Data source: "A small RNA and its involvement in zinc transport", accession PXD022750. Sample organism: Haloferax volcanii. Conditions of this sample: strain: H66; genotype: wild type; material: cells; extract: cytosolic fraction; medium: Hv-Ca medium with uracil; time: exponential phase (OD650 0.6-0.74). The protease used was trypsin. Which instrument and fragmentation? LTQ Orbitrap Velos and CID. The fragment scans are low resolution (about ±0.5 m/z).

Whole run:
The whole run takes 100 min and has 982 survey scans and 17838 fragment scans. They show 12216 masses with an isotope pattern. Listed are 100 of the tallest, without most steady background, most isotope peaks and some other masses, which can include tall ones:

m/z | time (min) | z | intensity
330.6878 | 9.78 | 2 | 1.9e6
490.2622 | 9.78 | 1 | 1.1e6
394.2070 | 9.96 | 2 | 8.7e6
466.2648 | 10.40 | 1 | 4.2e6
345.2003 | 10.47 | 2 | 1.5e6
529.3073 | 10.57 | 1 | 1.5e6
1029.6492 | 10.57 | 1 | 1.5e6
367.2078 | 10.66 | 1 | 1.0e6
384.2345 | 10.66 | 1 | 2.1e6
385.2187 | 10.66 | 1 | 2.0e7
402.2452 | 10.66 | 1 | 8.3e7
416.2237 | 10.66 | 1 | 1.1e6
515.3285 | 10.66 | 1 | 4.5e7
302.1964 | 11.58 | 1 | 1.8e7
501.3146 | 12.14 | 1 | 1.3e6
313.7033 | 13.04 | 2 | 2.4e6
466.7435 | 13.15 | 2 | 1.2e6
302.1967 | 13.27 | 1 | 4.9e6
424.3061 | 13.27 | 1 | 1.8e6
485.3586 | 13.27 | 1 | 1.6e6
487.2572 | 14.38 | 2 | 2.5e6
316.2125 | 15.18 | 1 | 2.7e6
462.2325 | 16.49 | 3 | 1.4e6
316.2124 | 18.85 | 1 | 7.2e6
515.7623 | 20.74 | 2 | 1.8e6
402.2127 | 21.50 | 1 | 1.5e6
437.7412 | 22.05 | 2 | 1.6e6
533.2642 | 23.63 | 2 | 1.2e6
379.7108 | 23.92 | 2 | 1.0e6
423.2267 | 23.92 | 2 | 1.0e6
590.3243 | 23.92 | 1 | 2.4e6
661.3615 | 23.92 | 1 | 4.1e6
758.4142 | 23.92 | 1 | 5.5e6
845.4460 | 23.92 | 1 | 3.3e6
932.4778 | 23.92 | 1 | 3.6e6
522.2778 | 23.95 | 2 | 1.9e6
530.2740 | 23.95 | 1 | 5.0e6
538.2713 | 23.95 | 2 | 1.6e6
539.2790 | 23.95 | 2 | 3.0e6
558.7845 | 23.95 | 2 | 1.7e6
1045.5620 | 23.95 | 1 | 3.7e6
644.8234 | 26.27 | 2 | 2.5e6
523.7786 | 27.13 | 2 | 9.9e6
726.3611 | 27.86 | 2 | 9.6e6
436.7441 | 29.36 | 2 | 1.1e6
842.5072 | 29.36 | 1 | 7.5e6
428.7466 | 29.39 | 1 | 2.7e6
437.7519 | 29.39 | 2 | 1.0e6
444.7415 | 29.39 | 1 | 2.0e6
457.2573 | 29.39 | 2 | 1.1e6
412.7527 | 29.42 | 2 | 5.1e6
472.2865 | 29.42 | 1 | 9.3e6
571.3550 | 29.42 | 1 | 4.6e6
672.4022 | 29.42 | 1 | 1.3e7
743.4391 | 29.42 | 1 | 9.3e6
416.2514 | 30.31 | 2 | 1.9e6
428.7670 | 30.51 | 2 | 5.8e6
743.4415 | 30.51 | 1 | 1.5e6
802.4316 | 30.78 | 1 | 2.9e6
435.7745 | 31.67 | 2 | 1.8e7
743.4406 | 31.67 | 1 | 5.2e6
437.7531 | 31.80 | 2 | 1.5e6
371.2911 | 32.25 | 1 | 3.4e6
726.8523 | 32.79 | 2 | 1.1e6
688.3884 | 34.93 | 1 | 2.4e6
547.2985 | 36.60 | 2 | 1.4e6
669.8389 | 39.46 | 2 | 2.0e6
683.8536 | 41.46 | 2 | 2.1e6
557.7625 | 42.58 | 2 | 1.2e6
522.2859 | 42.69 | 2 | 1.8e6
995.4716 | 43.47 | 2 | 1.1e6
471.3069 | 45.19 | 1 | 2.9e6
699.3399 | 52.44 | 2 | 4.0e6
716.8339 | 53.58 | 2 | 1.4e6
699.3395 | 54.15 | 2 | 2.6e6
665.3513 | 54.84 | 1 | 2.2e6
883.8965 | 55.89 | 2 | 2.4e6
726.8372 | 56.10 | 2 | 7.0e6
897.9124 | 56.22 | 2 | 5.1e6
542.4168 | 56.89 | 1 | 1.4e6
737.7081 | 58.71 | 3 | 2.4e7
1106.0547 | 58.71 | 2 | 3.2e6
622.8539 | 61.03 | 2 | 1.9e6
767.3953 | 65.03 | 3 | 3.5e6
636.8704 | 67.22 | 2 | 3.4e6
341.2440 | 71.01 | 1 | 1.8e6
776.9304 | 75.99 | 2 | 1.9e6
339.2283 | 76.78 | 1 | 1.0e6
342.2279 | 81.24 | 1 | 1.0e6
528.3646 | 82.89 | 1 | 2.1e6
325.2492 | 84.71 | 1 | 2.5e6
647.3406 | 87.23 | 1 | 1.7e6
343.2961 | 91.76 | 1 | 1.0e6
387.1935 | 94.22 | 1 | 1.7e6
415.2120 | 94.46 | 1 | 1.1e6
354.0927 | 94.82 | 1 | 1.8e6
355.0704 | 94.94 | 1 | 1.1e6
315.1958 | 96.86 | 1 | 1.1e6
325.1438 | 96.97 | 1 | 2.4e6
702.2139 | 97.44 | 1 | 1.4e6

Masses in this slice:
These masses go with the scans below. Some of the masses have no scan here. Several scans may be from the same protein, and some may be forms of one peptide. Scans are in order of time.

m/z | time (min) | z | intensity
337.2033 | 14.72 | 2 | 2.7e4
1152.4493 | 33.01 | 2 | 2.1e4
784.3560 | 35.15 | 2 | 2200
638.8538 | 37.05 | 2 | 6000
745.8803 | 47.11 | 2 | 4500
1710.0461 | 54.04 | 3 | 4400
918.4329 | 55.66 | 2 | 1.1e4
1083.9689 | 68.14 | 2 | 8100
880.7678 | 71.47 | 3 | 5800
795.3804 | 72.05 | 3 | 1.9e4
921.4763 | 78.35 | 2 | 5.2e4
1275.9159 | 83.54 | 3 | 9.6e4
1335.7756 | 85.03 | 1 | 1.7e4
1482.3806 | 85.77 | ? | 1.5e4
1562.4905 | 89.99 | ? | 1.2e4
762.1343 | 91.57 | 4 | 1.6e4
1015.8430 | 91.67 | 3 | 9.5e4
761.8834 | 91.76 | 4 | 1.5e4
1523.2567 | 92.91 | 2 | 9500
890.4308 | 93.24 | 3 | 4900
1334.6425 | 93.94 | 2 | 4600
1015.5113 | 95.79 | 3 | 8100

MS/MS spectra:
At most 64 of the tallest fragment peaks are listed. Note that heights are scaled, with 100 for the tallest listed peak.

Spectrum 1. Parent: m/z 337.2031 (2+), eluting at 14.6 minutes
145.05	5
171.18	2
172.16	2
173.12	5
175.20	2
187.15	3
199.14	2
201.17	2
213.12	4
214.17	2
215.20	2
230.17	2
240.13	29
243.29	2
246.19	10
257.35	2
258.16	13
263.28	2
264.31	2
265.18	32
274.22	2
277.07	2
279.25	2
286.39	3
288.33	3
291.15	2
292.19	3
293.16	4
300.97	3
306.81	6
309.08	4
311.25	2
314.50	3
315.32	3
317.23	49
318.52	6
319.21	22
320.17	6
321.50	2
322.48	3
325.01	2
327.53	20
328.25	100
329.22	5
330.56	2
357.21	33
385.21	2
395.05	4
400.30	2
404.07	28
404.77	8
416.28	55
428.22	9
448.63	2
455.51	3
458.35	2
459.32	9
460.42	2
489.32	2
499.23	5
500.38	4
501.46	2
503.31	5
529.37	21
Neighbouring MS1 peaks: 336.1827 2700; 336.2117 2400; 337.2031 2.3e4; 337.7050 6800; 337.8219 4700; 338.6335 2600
Match: GSLVAAR
Conf.: 99%
Alternatives: none found
Protein: Volactin (volA, D4GU28)
Peak labels:
mz,ion
175.20,y1
246.19,y2
317.23,y3
416.28,y4
529.37,y5
265.18,y5²⁺
145.05,b2
258.16,b3
357.21,b4
428.22,b5
499.23,b6
240.13,b3-H2O
328.25,precursor-H2O²⁺

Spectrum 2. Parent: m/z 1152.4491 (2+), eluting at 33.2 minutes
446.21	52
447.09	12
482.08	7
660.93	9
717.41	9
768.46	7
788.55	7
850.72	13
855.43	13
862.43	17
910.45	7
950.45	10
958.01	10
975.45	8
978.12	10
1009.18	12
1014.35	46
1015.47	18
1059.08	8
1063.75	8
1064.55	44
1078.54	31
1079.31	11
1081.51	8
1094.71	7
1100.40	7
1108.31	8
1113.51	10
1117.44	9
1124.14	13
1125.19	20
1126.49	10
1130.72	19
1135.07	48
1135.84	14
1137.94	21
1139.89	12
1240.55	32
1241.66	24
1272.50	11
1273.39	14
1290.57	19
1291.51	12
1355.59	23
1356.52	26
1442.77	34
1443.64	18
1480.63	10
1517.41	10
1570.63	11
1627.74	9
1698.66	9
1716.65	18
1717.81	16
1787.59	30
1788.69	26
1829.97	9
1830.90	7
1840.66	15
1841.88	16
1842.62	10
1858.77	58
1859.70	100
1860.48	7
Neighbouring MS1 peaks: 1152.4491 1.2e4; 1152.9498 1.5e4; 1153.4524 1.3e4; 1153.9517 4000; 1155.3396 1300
Match: SEEESDGGASDPEPEAEAAPESN
Conf.: 99%
Alternatives: none found
Protein: Volactin (volA, D4GU28)
Peak labels:
mz,ion
446.21,y4
717.41,y7
788.55,y8
1014.35,y10
1240.55,y12
1355.59,y13
1442.77,y14
1570.63,y16
1627.74,y17
1829.97,y19
862.43,b9
1064.55,b11
1290.57,b13
1716.65,b17
1787.59,b18
1858.77,b19
1126.49,y11-NH3
1272.50,b13-H2O
1698.66,b17-H2O
1840.66,b19-H2O
447.09,y4 isotope
1015.47,y10 isotope
1241.66,y12 isotope
1291.51,b13 isotope
1443.64,y14 isotope
1717.81,b17 isotope
1788.69,b18 isotope
1830.90,y19 isotope

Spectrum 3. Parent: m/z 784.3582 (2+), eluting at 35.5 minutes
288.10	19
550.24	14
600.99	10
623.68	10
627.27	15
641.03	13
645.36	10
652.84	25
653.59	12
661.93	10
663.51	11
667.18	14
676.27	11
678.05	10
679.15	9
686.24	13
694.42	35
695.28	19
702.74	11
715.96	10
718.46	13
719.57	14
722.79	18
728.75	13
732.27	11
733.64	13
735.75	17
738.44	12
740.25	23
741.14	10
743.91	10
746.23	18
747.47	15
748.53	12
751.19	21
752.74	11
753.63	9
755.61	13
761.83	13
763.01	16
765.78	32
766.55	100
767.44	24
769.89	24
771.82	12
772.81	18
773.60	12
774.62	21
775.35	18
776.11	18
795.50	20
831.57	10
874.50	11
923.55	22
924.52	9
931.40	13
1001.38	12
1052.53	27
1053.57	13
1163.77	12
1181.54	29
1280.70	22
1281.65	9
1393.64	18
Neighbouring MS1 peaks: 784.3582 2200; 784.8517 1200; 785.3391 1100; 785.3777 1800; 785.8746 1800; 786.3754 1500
Match: TWVEEQTGSM(ox)EVR
Conf.: 99%
Alternatives: none found
Protein: Tubulin-like protein CetZ5 (cetZ5, D4GU26)
Peak labels:
mz,ion
550.24,y4
694.42,y6
795.50,y7
923.55,y8
1052.53,y9
1181.54,y10
1280.70,y11
641.03,y11²⁺
288.10,b2
645.36,b5
874.50,b7
931.40,b8
1393.64,b12
627.27,b5-H2O
775.35,precursor-H2O²⁺
695.28,y6 isotope
924.52,y8 isotope
1053.57,y9 isotope
1281.65,y11 isotope

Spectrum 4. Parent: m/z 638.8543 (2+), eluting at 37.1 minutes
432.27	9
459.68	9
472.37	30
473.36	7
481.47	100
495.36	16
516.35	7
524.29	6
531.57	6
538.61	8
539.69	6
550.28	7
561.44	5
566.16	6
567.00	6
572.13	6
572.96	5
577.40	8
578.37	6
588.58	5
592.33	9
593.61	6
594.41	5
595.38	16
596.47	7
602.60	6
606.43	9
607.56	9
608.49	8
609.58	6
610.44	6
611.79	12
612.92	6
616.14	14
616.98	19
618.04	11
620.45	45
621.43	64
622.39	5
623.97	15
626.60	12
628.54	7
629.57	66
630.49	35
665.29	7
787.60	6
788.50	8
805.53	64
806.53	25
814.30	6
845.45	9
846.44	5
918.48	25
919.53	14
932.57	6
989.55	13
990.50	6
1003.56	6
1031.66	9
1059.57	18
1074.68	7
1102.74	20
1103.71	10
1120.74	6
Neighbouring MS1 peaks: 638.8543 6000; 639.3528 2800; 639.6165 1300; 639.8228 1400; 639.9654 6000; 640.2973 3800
Match: SIDRPLYSVAR
Conf.: 99%
Alternatives: none found
Protein: Volactin (volA, D4GU28)
Peak labels:
mz,ion
432.27,y4
595.38,y5
805.53,y7
481.47,y8²⁺
472.37,b4
845.45,b7
932.57,b8
1031.66,b9
1102.74,b10
577.40,y5-H2O
787.60,y7-H2O
788.50,y7-NH3
1059.57,y9-NH3
1074.68,a10
629.57,precursor-H2O²⁺
473.36,b4 isotope
596.47,y5 isotope
806.53,y7 isotope
846.44,b7 isotope
1103.71,b10 isotope

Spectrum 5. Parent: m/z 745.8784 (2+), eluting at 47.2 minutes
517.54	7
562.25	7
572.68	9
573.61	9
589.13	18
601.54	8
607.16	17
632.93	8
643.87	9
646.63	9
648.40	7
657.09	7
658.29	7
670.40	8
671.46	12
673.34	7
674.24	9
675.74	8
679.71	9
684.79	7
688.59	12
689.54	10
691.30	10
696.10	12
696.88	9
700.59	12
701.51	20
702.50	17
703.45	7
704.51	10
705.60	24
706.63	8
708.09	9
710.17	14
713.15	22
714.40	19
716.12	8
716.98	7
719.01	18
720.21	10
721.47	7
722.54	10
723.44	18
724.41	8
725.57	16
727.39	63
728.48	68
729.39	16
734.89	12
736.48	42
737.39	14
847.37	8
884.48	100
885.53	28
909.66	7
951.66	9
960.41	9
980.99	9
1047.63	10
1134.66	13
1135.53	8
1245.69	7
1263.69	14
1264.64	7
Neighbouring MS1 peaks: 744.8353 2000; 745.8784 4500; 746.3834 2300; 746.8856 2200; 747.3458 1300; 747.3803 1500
Match: VQESYPVDVDAIR
Conf.: 99%
Alternatives: none found
Protein: Cysteine desulfurase (sufS, D4GYV5)
Peak labels:
mz,ion
573.61,y5
688.59,y6
884.48,y8
1047.63,y9
1134.66,y10
1263.69,y11
607.16,b5
704.51,b6
670.40,y6-H2O
1245.69,y11-H2O
736.48,precursor-H2O²⁺
885.53,y8 isotope
1135.53,y10 isotope
1264.64,y11 isotope

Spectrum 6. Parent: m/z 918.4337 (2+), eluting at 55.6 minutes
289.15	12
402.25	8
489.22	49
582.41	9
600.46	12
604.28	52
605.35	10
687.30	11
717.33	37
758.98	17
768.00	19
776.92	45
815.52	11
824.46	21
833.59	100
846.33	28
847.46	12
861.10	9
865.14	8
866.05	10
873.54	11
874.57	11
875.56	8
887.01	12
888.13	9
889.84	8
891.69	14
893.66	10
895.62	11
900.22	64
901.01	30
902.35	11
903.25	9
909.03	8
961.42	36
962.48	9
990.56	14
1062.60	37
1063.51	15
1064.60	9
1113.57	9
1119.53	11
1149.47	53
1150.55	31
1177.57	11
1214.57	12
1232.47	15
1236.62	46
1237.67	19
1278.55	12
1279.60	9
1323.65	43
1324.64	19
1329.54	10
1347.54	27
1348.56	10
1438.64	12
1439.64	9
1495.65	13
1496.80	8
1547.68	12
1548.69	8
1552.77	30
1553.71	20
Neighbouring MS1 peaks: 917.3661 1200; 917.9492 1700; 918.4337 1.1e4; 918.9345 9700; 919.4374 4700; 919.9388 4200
Match: GLLGGDSSSTDELDSINR
Conf.: 99%
Alternatives: none found
Protein: Tubulin-like protein CetZ5 (cetZ5, D4GU26)
Peak labels:
mz,ion
289.15,y2
402.25,y3
489.22,y4
604.28,y5
717.33,y6
846.33,y7
961.42,y8
1062.60,y9
1149.47,y10
1236.62,y11
1323.65,y12
1438.64,y13
1495.65,y14
1552.77,y15
776.92,y15²⁺
833.59,y16²⁺
889.84,y17²⁺
600.46,b7
687.30,b8
990.56,b11
1119.53,b12
1232.47,b13
1347.54,b14
1547.68,b16
582.41,b7-H2O
1214.57,b13-H2O
1329.54,b14-H2O
605.35,y5 isotope
847.46,y7 isotope
962.48,y8 isotope
1063.51,y9 isotope
1150.55,y10 isotope
1237.67,y11 isotope
1324.64,y12 isotope
1348.56,b14 isotope
1439.64,y13 isotope
1496.80,y14 isotope
1548.69,b16 isotope
1553.71,y15 isotope

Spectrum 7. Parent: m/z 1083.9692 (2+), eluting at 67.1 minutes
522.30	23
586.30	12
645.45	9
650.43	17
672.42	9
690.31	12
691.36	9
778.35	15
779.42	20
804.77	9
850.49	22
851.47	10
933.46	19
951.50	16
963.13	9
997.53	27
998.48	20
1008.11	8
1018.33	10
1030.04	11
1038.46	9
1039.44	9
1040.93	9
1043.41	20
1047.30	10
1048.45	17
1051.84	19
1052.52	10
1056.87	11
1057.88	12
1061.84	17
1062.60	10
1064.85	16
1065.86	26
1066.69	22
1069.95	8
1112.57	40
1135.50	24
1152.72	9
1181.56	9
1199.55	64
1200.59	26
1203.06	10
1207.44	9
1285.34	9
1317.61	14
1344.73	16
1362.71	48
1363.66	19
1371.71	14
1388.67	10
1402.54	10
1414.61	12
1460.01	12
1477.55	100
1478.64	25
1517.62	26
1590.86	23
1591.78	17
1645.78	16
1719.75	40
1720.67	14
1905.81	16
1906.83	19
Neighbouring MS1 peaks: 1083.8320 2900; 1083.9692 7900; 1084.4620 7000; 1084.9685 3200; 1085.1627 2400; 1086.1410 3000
Match: NSFVEIDYSDM(ox)AEQM(ox)LSR
Conf.: 99%
Alternatives: none found
Protein: Volactin (volA, D4GU28)
Peak labels:
mz,ion
522.30,y4
650.43,y5
779.42,y6
850.49,y7
997.53,y8
1112.57,y9
1199.55,y10
1362.71,y11
1477.55,y12
1590.86,y13
1719.75,y14
690.31,b6
1317.61,b11
1388.67,b12
1517.62,b13
1645.78,b14
1905.81,b16
1181.56,y10-H2O
672.42,b6-H2O
951.50,b8-NH3
1038.46,b9-NH3
851.47,y7 isotope
998.48,y8 isotope
1200.59,y10 isotope
1363.66,y11 isotope
1478.64,y12 isotope
1591.78,y13 isotope
1720.67,y14 isotope
1906.83,b16 isotope

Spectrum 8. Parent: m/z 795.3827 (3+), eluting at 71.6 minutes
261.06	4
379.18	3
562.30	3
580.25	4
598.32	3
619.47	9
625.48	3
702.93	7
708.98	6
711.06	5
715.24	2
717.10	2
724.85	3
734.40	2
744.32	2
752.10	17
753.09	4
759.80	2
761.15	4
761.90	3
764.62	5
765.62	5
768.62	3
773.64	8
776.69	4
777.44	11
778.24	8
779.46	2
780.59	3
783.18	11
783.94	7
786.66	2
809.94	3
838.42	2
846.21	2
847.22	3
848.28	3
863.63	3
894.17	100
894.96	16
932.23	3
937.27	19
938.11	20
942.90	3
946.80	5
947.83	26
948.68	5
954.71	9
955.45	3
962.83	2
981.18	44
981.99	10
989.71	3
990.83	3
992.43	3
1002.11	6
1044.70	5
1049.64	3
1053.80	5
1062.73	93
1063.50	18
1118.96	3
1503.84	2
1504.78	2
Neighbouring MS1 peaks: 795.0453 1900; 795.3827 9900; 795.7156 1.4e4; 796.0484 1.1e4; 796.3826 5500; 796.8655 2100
Match: LFYSSPADPIDSDLSTLYHDK
Conf.: 90%
Alternatives: none found
Protein: Volactin (volA, D4GU28)
Peak labels:
mz,ion
562.30,y4
809.94,y14²⁺
894.17,y16²⁺
937.27,y17²⁺
981.18,y18²⁺
1062.73,y19²⁺
261.06,b2
598.32,b5
619.47,y17-H2O³⁺
580.25,b5-H2O

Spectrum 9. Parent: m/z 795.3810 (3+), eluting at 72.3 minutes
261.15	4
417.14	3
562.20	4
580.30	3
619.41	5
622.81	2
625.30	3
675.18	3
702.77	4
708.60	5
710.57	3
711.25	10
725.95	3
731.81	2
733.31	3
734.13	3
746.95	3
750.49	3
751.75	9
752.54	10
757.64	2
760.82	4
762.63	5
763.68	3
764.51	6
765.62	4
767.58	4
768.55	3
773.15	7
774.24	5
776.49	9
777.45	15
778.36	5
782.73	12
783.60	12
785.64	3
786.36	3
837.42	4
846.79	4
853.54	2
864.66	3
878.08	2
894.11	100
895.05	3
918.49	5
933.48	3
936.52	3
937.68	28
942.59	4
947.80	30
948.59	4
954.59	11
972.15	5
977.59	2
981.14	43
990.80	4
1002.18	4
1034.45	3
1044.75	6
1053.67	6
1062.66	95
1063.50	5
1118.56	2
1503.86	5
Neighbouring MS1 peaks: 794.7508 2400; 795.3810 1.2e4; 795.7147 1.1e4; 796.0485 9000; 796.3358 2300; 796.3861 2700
Same precursor as scan 8. Recurring here: scan 8's b2, y4, y16²⁺, y17²⁺, y18²⁺ and y19²⁺.
Match: LFYSSPADPIDSDLSTLYHDK
Conf.: 90%
Alternatives: none found
Protein: Volactin (volA, D4GU28)
Peak labels:
mz,ion
562.20,y4
776.49,y6
1503.86,y13
894.11,y16²⁺
937.68,y17²⁺
981.14,y18²⁺
1062.66,y19²⁺
261.15,b2
580.30,b5-H2O
752.54,y13²⁺ or b14-H2O²⁺

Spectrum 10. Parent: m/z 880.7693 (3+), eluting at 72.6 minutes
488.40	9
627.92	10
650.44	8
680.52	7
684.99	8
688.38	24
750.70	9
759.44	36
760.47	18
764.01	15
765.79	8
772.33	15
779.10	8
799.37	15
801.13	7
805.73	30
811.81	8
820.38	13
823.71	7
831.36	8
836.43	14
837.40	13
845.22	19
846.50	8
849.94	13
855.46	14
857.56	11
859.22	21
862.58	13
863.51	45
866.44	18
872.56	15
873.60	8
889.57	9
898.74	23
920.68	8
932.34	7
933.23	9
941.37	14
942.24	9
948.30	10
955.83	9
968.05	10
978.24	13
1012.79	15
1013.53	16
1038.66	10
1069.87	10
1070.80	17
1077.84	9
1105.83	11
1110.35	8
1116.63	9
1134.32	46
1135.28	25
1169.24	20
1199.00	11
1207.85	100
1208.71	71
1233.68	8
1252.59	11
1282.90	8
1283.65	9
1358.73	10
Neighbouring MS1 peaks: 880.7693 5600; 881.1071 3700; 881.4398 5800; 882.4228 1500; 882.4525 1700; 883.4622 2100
Match: ILFGADEVSGHGVGADNELAAELAER
Conf.: 99%
Alternatives: none found
Protein: Tubulin-like protein CetZ5 (cetZ5, D4GU26)
Peak labels:
mz,ion
488.40,y4
688.38,y6
759.44,y7
872.56,y8
1358.73,y13
898.74,y18²⁺
948.30,y19²⁺
1105.83,y22²⁺
1134.32,y23²⁺
1207.85,y24²⁺
805.73,y24³⁺
1282.90,b13
820.38,b17²⁺
941.37,b19²⁺
1169.24,b24²⁺
1233.68,b25²⁺
1283.65,y12-H2O
1012.79,y20²⁺ or b21²⁺
760.47,y7 isotope
873.60,y8 isotope

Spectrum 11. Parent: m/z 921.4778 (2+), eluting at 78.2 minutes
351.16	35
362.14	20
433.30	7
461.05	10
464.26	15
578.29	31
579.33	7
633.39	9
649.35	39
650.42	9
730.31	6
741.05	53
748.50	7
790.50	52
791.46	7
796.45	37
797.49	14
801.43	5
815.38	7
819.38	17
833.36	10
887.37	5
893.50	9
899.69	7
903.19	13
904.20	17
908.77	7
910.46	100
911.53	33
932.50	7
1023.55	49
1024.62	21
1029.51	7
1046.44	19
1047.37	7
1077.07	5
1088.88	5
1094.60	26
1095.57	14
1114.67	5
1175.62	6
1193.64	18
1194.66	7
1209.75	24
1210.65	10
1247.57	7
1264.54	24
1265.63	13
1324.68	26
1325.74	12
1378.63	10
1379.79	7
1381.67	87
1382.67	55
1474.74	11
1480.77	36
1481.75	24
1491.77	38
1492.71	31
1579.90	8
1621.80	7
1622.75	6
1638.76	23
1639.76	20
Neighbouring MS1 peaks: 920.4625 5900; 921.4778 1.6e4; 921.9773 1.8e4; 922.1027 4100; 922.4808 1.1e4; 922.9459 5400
Match: VYVVGDDALNFANIFGK
Conf.: 99%
Alternatives: none found
Protein: Volactin (volA, D4GU28)
Peak labels:
mz,ion
351.16,y3
464.26,y4
578.29,y5
649.35,y6
796.45,y7
910.46,y8
1023.55,y9
1094.60,y10
1209.75,y11
1324.68,y12
1381.67,y13
1480.77,y14
741.05,y14²⁺
1579.90,y15
790.50,y15²⁺
362.14,b3
633.39,b6
748.50,b7
819.38,b8
932.50,b9
1046.44,b10
1193.64,b11
1264.54,b12
1378.63,b13
1491.77,b14
1638.76,b15
893.50,y8-NH3
730.31,b7-H2O
801.43,b8-H2O
1029.51,b10-NH3
1175.62,b11-H2O
1247.57,b12-NH3
1474.74,b14-NH3
1621.80,b15-NH3
433.30,a4
579.33,y5 isotope
650.42,y6 isotope
797.49,y7 isotope
911.53,y8 isotope
1024.62,y9 isotope
1047.37,b10 isotope
1095.57,y10 isotope
1194.66,b11 isotope
1210.65,y11 isotope
1265.63,b12 isotope
1325.74,y12 isotope
1379.79,b13 isotope
1382.67,y13 isotope
1481.75,y14 isotope
1492.71,b14 isotope
1622.75,b15-NH3 isotope
1639.76,b15 isotope

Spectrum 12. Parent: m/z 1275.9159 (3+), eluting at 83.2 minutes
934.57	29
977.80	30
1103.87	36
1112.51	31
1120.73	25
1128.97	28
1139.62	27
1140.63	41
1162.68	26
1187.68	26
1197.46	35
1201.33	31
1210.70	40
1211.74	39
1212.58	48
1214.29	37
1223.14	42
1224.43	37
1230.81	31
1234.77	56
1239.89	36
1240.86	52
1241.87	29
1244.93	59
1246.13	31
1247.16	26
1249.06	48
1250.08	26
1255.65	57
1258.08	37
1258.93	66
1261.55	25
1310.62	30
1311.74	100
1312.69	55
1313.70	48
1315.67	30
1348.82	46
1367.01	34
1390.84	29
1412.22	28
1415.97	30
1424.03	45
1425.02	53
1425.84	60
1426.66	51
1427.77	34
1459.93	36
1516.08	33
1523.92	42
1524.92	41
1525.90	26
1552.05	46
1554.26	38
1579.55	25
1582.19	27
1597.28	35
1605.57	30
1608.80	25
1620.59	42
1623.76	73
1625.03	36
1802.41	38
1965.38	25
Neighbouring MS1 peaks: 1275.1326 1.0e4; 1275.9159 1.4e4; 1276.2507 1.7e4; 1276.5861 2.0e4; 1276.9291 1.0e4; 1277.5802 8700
Match: DILDEMGPYLYGGEM(ox)IRSVTYEDSTWEDLPWK with an M+1 precursor
Conf.: 60%
Alternatives: none found
Protein: Cysteine desulfurase (sufS, D4GYV5), if the peptide is right
Peak labels:
mz,ion
1201.33,y19²⁺
1258.08,y21²⁺
1620.59,y27²⁺
1310.62,b11
1128.97,b20²⁺
1210.70,b21²⁺

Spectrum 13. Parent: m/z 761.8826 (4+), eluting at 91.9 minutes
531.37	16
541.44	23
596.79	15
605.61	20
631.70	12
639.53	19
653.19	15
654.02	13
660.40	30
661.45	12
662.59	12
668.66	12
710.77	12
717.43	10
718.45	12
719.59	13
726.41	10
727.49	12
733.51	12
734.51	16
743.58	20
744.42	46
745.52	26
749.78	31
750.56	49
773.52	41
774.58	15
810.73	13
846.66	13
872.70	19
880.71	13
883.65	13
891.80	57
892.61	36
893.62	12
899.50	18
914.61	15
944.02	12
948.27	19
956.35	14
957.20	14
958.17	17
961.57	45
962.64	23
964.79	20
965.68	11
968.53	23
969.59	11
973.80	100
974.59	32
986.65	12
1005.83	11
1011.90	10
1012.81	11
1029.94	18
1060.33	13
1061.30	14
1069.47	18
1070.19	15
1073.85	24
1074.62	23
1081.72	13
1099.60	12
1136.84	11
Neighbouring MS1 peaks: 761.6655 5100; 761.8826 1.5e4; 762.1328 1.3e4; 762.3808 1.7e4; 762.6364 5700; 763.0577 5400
Match: TDVGGVEGALSIYYENLLDYVIENIER
Conf.: 90%
Alternatives: none found
Protein: Volactin (volA, D4GU28)
Peak labels:
mz,ion
531.37,y4
660.40,y5
773.52,y6
872.70,y7
810.73,y13²⁺
973.80,y15²⁺
1073.85,y17²⁺
899.50,b10
986.65,b11
1099.60,b12
891.80,b17²⁺
948.27,b18²⁺
1005.83,b19²⁺
1136.84,b21²⁺
968.53,b11-H2O
661.45,y5 isotope
774.58,y6 isotope
969.59,b11-H2O isotope

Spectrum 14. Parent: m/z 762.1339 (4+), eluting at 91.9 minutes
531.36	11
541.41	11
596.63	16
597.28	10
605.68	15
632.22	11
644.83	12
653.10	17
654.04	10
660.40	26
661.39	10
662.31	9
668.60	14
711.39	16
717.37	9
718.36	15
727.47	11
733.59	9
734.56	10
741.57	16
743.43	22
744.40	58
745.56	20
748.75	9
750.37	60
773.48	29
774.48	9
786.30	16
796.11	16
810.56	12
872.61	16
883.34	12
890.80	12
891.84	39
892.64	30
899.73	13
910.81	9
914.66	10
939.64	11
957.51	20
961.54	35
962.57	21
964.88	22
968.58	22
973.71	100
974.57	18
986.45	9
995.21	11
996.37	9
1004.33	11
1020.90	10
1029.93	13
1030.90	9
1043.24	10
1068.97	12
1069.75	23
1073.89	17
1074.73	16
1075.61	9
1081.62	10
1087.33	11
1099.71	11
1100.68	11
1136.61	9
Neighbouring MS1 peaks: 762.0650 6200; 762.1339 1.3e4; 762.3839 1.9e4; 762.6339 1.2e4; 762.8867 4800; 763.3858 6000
Match: TDVGGVEGALSIYYENLLDYVIENIER with an M+1 precursor
Conf.: 85%
Alternatives: none found
Protein: Volactin (volA, D4GU28)
Peak labels:
mz,ion
531.36,y4
660.40,y5
773.48,y6
872.61,y7
810.56,y13²⁺
973.71,y15²⁺
1073.89,y17²⁺
786.30,b9
986.45,b11
1099.71,b12
1087.33,b20²⁺
1136.61,b21²⁺
1081.62,b12-H2O
891.84,b17²⁺ or y14²⁺
661.39,y5 isotope
774.48,y6 isotope

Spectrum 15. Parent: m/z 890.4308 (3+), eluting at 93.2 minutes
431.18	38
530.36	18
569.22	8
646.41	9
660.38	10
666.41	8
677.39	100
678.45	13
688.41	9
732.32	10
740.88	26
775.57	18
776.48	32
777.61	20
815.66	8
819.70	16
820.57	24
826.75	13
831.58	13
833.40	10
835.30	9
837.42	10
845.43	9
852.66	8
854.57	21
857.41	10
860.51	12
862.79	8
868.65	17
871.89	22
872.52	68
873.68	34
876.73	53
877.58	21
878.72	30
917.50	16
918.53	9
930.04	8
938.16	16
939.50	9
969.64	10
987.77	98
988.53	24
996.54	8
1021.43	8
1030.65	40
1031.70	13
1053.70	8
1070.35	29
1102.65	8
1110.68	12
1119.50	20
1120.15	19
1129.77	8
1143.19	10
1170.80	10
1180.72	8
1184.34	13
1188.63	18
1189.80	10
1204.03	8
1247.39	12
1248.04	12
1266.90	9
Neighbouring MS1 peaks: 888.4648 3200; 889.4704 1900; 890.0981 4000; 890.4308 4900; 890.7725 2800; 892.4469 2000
Match: GLDVGTM(ox)NILSASQDGSETVFVQQR with an M+1 precursor
Conf.: 45%
Alternatives: GLDVGTM(ox)NILSASQ(deam)DGSETVFVQQR, 30%; GLDVGTM(ox)N(deam)ILSASQDGSETVFVQQR, 10%
Protein: Volactin (volA, D4GU28)
Peak labels (first sequence):
mz,ion
431.18,y3
530.36,y4
677.39,y5
776.48,y6
877.58,y7
740.88,y13²⁺
876.73,y16²⁺
917.50,b9
1030.65,b10
1188.63,b12
996.54,b20²⁺
1119.50,b22²⁺
660.38,y5-NH3
860.51,y7-NH3
938.16,b19-H2O²⁺
987.77,b20-H2O²⁺
1110.68,b22-H2O²⁺
678.45,y5 isotope
777.61,y6 isotope
918.53,b9 isotope
1031.70,b10 isotope
1189.80,b12 isotope

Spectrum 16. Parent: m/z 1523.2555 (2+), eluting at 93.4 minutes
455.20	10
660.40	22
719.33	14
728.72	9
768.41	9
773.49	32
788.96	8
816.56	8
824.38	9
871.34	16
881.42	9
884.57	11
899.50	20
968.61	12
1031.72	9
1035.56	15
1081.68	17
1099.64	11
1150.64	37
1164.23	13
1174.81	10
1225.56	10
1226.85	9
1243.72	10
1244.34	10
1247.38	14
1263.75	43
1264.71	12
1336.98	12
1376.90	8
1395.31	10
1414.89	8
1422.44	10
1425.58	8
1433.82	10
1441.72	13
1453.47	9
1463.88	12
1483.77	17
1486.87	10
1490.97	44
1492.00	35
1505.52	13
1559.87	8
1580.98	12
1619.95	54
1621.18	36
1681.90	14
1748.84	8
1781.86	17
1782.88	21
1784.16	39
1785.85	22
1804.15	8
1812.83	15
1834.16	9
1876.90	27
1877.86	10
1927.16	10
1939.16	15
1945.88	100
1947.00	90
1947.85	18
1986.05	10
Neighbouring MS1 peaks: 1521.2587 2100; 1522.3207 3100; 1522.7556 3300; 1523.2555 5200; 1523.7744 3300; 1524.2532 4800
Match: TDVGGVEGALSIYYENLLDYVIENIER with an M+1 precursor
Conf.: 95%
Alternatives: none found
Protein: Volactin (volA, D4GU28)
Peak labels:
mz,ion
660.40,y5
773.49,y6
1035.56,y8
1150.64,y9
1263.75,y10
1376.90,y11
1490.97,y12
1619.95,y13
1782.88,y14
1945.88,y15
1336.98,y23²⁺
1414.89,y25²⁺
899.50,b10
1099.64,b12
1781.86,b17
768.41,b9-H2O
881.42,b10-H2O
968.61,b11-H2O
1081.68,b12-H2O
1876.90,b18-H2O
1264.71,y10 isotope
1492.00,y12 isotope
1877.86,b18-H2O isotope
1947.00,y15 isotope

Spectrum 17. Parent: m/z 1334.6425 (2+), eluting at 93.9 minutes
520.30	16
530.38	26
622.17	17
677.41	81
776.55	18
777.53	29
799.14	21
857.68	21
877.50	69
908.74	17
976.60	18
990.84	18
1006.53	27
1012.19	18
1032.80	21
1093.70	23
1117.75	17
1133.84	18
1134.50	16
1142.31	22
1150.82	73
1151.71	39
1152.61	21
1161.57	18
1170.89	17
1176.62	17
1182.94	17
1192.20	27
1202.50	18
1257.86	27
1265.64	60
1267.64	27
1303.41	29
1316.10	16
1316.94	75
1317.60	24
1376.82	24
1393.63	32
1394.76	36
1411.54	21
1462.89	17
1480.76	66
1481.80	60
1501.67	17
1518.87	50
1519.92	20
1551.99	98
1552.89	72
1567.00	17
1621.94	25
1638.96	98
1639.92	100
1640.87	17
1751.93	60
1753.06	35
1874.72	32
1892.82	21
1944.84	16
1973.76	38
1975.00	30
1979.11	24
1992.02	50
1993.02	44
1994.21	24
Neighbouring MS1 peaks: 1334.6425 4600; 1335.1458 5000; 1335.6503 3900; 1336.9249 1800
Match: GLDVGTM(ox)NILSASQDGSETVFVQQR
Conf.: 99%
Alternatives: none found
Protein: Volactin (volA, D4GU28)
Peak labels:
mz,ion
530.38,y4
677.41,y5
776.55,y6
877.50,y7
1006.53,y8
1093.70,y9
1150.82,y10
1265.64,y11
1393.63,y12
1480.76,y13
1551.99,y14
1638.96,y15
1751.93,y16
1979.11,y18
1192.20,y22²⁺
1117.75,b11
1518.87,b15
1892.82,b19
1992.02,b20
1501.67,b15-NH3
1151.71,y10 isotope
1481.80,y13 isotope
1519.92,b15 isotope
1552.89,y14 isotope
1639.92,y15 isotope
1753.06,y16 isotope
1993.02,b20 isotope

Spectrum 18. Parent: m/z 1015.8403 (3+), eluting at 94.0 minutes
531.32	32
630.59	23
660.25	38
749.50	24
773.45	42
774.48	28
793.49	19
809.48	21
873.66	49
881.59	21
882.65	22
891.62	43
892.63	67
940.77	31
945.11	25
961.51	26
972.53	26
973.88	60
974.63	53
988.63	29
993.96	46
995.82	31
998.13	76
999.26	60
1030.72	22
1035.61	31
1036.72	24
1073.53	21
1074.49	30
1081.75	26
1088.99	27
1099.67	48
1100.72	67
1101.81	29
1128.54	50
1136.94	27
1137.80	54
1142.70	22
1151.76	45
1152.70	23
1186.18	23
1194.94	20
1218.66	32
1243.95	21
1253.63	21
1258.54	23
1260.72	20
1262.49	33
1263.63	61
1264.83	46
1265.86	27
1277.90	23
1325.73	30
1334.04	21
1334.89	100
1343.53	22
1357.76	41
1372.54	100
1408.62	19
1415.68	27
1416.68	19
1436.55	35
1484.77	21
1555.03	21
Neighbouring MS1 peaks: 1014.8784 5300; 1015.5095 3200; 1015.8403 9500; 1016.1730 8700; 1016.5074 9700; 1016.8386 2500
Match: TDVGGVEGALSIYYEN(deam)LLDYVIENIER
Conf.: 20%
Alternatives: TDVGGVEGALSIYYENLLDYVIENIER with an M+1 precursor, 10%
Protein: Volactin (volA, D4GU28), if the peptide is right
Peak labels (first sequence):
mz,ion
531.32,y4
660.25,y5
773.45,y6
1035.61,y8
1263.63,y10
892.63,y14²⁺
973.88,y15²⁺
1030.72,y16²⁺
1074.49,y17²⁺
1194.94,y20²⁺
1415.68,y25²⁺
1099.67,b12
1262.49,b13
1136.94,b21²⁺
1436.55,b26²⁺
1036.72,y8 isotope

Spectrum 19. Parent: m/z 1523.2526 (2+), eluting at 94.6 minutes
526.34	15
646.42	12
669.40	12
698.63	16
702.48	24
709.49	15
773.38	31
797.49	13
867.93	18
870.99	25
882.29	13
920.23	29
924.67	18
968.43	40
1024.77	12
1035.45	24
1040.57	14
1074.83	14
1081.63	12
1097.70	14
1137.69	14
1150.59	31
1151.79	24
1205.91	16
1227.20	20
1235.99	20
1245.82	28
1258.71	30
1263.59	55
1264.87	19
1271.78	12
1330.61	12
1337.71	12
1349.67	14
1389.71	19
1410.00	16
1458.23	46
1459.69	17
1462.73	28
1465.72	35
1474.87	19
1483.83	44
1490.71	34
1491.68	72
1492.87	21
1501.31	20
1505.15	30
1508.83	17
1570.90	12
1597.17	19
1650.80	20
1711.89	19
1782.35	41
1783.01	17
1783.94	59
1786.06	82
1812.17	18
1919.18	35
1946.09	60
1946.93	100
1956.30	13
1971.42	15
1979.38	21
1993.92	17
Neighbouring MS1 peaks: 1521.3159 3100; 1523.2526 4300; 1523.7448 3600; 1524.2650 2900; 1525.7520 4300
Match: TDVGGVEGALSIYYEN(deam)LLDYVIENIER
Conf.: 80%
Alternatives: none found
Protein: Volactin (volA, D4GU28), if the peptide is right
Peak labels:
mz,ion
773.38,y6
1035.45,y8
1150.59,y9
1263.59,y10
1491.68,y12
1783.94,y14
1946.93,y15
1783.01,b17
968.43,b11-H2O
1081.63,b12-H2O
1993.92,b19-NH3
1492.87,y12 isotope

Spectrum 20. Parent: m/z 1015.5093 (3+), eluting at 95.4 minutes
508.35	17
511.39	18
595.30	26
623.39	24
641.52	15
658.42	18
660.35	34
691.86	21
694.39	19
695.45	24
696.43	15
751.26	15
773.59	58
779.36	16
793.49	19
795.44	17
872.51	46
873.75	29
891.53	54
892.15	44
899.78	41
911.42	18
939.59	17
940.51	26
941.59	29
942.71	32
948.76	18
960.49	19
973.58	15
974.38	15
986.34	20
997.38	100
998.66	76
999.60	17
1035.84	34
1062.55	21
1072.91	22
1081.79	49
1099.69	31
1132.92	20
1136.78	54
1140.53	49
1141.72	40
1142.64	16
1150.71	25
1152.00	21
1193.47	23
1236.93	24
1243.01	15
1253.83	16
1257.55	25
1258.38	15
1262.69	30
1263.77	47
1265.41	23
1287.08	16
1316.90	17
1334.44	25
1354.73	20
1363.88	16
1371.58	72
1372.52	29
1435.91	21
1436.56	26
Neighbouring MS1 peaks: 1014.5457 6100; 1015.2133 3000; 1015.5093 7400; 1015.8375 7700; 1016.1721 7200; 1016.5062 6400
Same neutral mass as scan 13, in a different charge state, but 4 min later. Shared peaks include that scan's b10, b12, b17²⁺, b21²⁺, y5, y6, y7 and y15²⁺.
Match: TDVGGVEGALSIYYENLLDYVIENIER
Conf.: 90%
Alternatives: none found
Protein: Volactin (volA, D4GU28)
Peak labels:
mz,ion
660.35,y5
773.59,y6
872.51,y7
1035.84,y8
1150.71,y9
1263.77,y10
973.58,y15²⁺
658.42,b7
899.78,b10
1099.69,b12
1262.69,b13
891.53,b17²⁺
1136.78,b21²⁺
1193.47,b22²⁺
1371.58,b25²⁺
1435.91,b26²⁺
511.39,b6-H2O

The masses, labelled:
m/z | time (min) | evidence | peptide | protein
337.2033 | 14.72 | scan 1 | GSLVAAR | volA
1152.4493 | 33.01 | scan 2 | SEEESDGGASDPEPEAEAAPESN | volA
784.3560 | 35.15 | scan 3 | TWVEEQTGSM(ox)EVR | cetZ5
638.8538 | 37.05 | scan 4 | SIDRPLYSVAR | volA
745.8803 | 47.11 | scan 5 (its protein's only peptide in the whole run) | VQESYPVDVDAIR | sufS (rests on one peptide)
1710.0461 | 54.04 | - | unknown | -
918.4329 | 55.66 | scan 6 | GLLGGDSSSTDELDSINR | cetZ5
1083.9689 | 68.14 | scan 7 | NSFVEIDYSDM(ox)AEQM(ox)LSR | volA
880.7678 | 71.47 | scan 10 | ILFGADEVSGHGVGADNELAAELAER | cetZ5
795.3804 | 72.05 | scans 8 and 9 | LFYSSPADPIDSDLSTLYHDK | volA
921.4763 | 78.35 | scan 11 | VYVVGDDALNFANIFGK | volA
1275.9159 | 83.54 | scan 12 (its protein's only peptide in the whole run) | DILDEMGPYLYGGEM(ox)IRSVTYEDSTWEDLPWK with an M+1 precursor (uncertain) | sufS, if the peptide is right (rests on one peptide)
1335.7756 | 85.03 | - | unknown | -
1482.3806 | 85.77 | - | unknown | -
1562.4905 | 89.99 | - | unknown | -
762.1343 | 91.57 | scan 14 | TDVGGVEGALSIYYENLLDYVIENIER with an M+1 precursor | volA
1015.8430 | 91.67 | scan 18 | TDVGGVEGALSIYYEN(deam)LLDYVIENIER (only a guess) | volA, if the peptide is right
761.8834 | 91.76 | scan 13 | TDVGGVEGALSIYYENLLDYVIENIER | volA
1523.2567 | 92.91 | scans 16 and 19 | TDVGGVEGALSIYYENLLDYVIENIER with an M+1 precursor | volA
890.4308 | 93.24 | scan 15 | GLDVGTM(ox)NILSASQDGSETVFVQQR with an M+1 precursor (modification uncertain) | volA
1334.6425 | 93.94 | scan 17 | GLDVGTM(ox)NILSASQDGSETVFVQQR | volA
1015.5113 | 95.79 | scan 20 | TDVGGVEGALSIYYENLLDYVIENIER | volA

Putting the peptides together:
- Scans 1, 2, 4, 7, 8, 9, 11, 13, 14, 15, 16, 17 and 20: 8 peptides of Volactin (volA, D4GU28). These scans cover residues 4-46, 58-74, 114-134, 230-256 and 305-345 of its 345 residues. Scans 18 and 19 may belong here too.
- Scans 3, 6 and 10: 3 peptides of Tubulin-like protein CetZ5 (cetZ5, D4GU26). These scans cover residues 56-81, 251-268 and 314-326 of its 394 residues.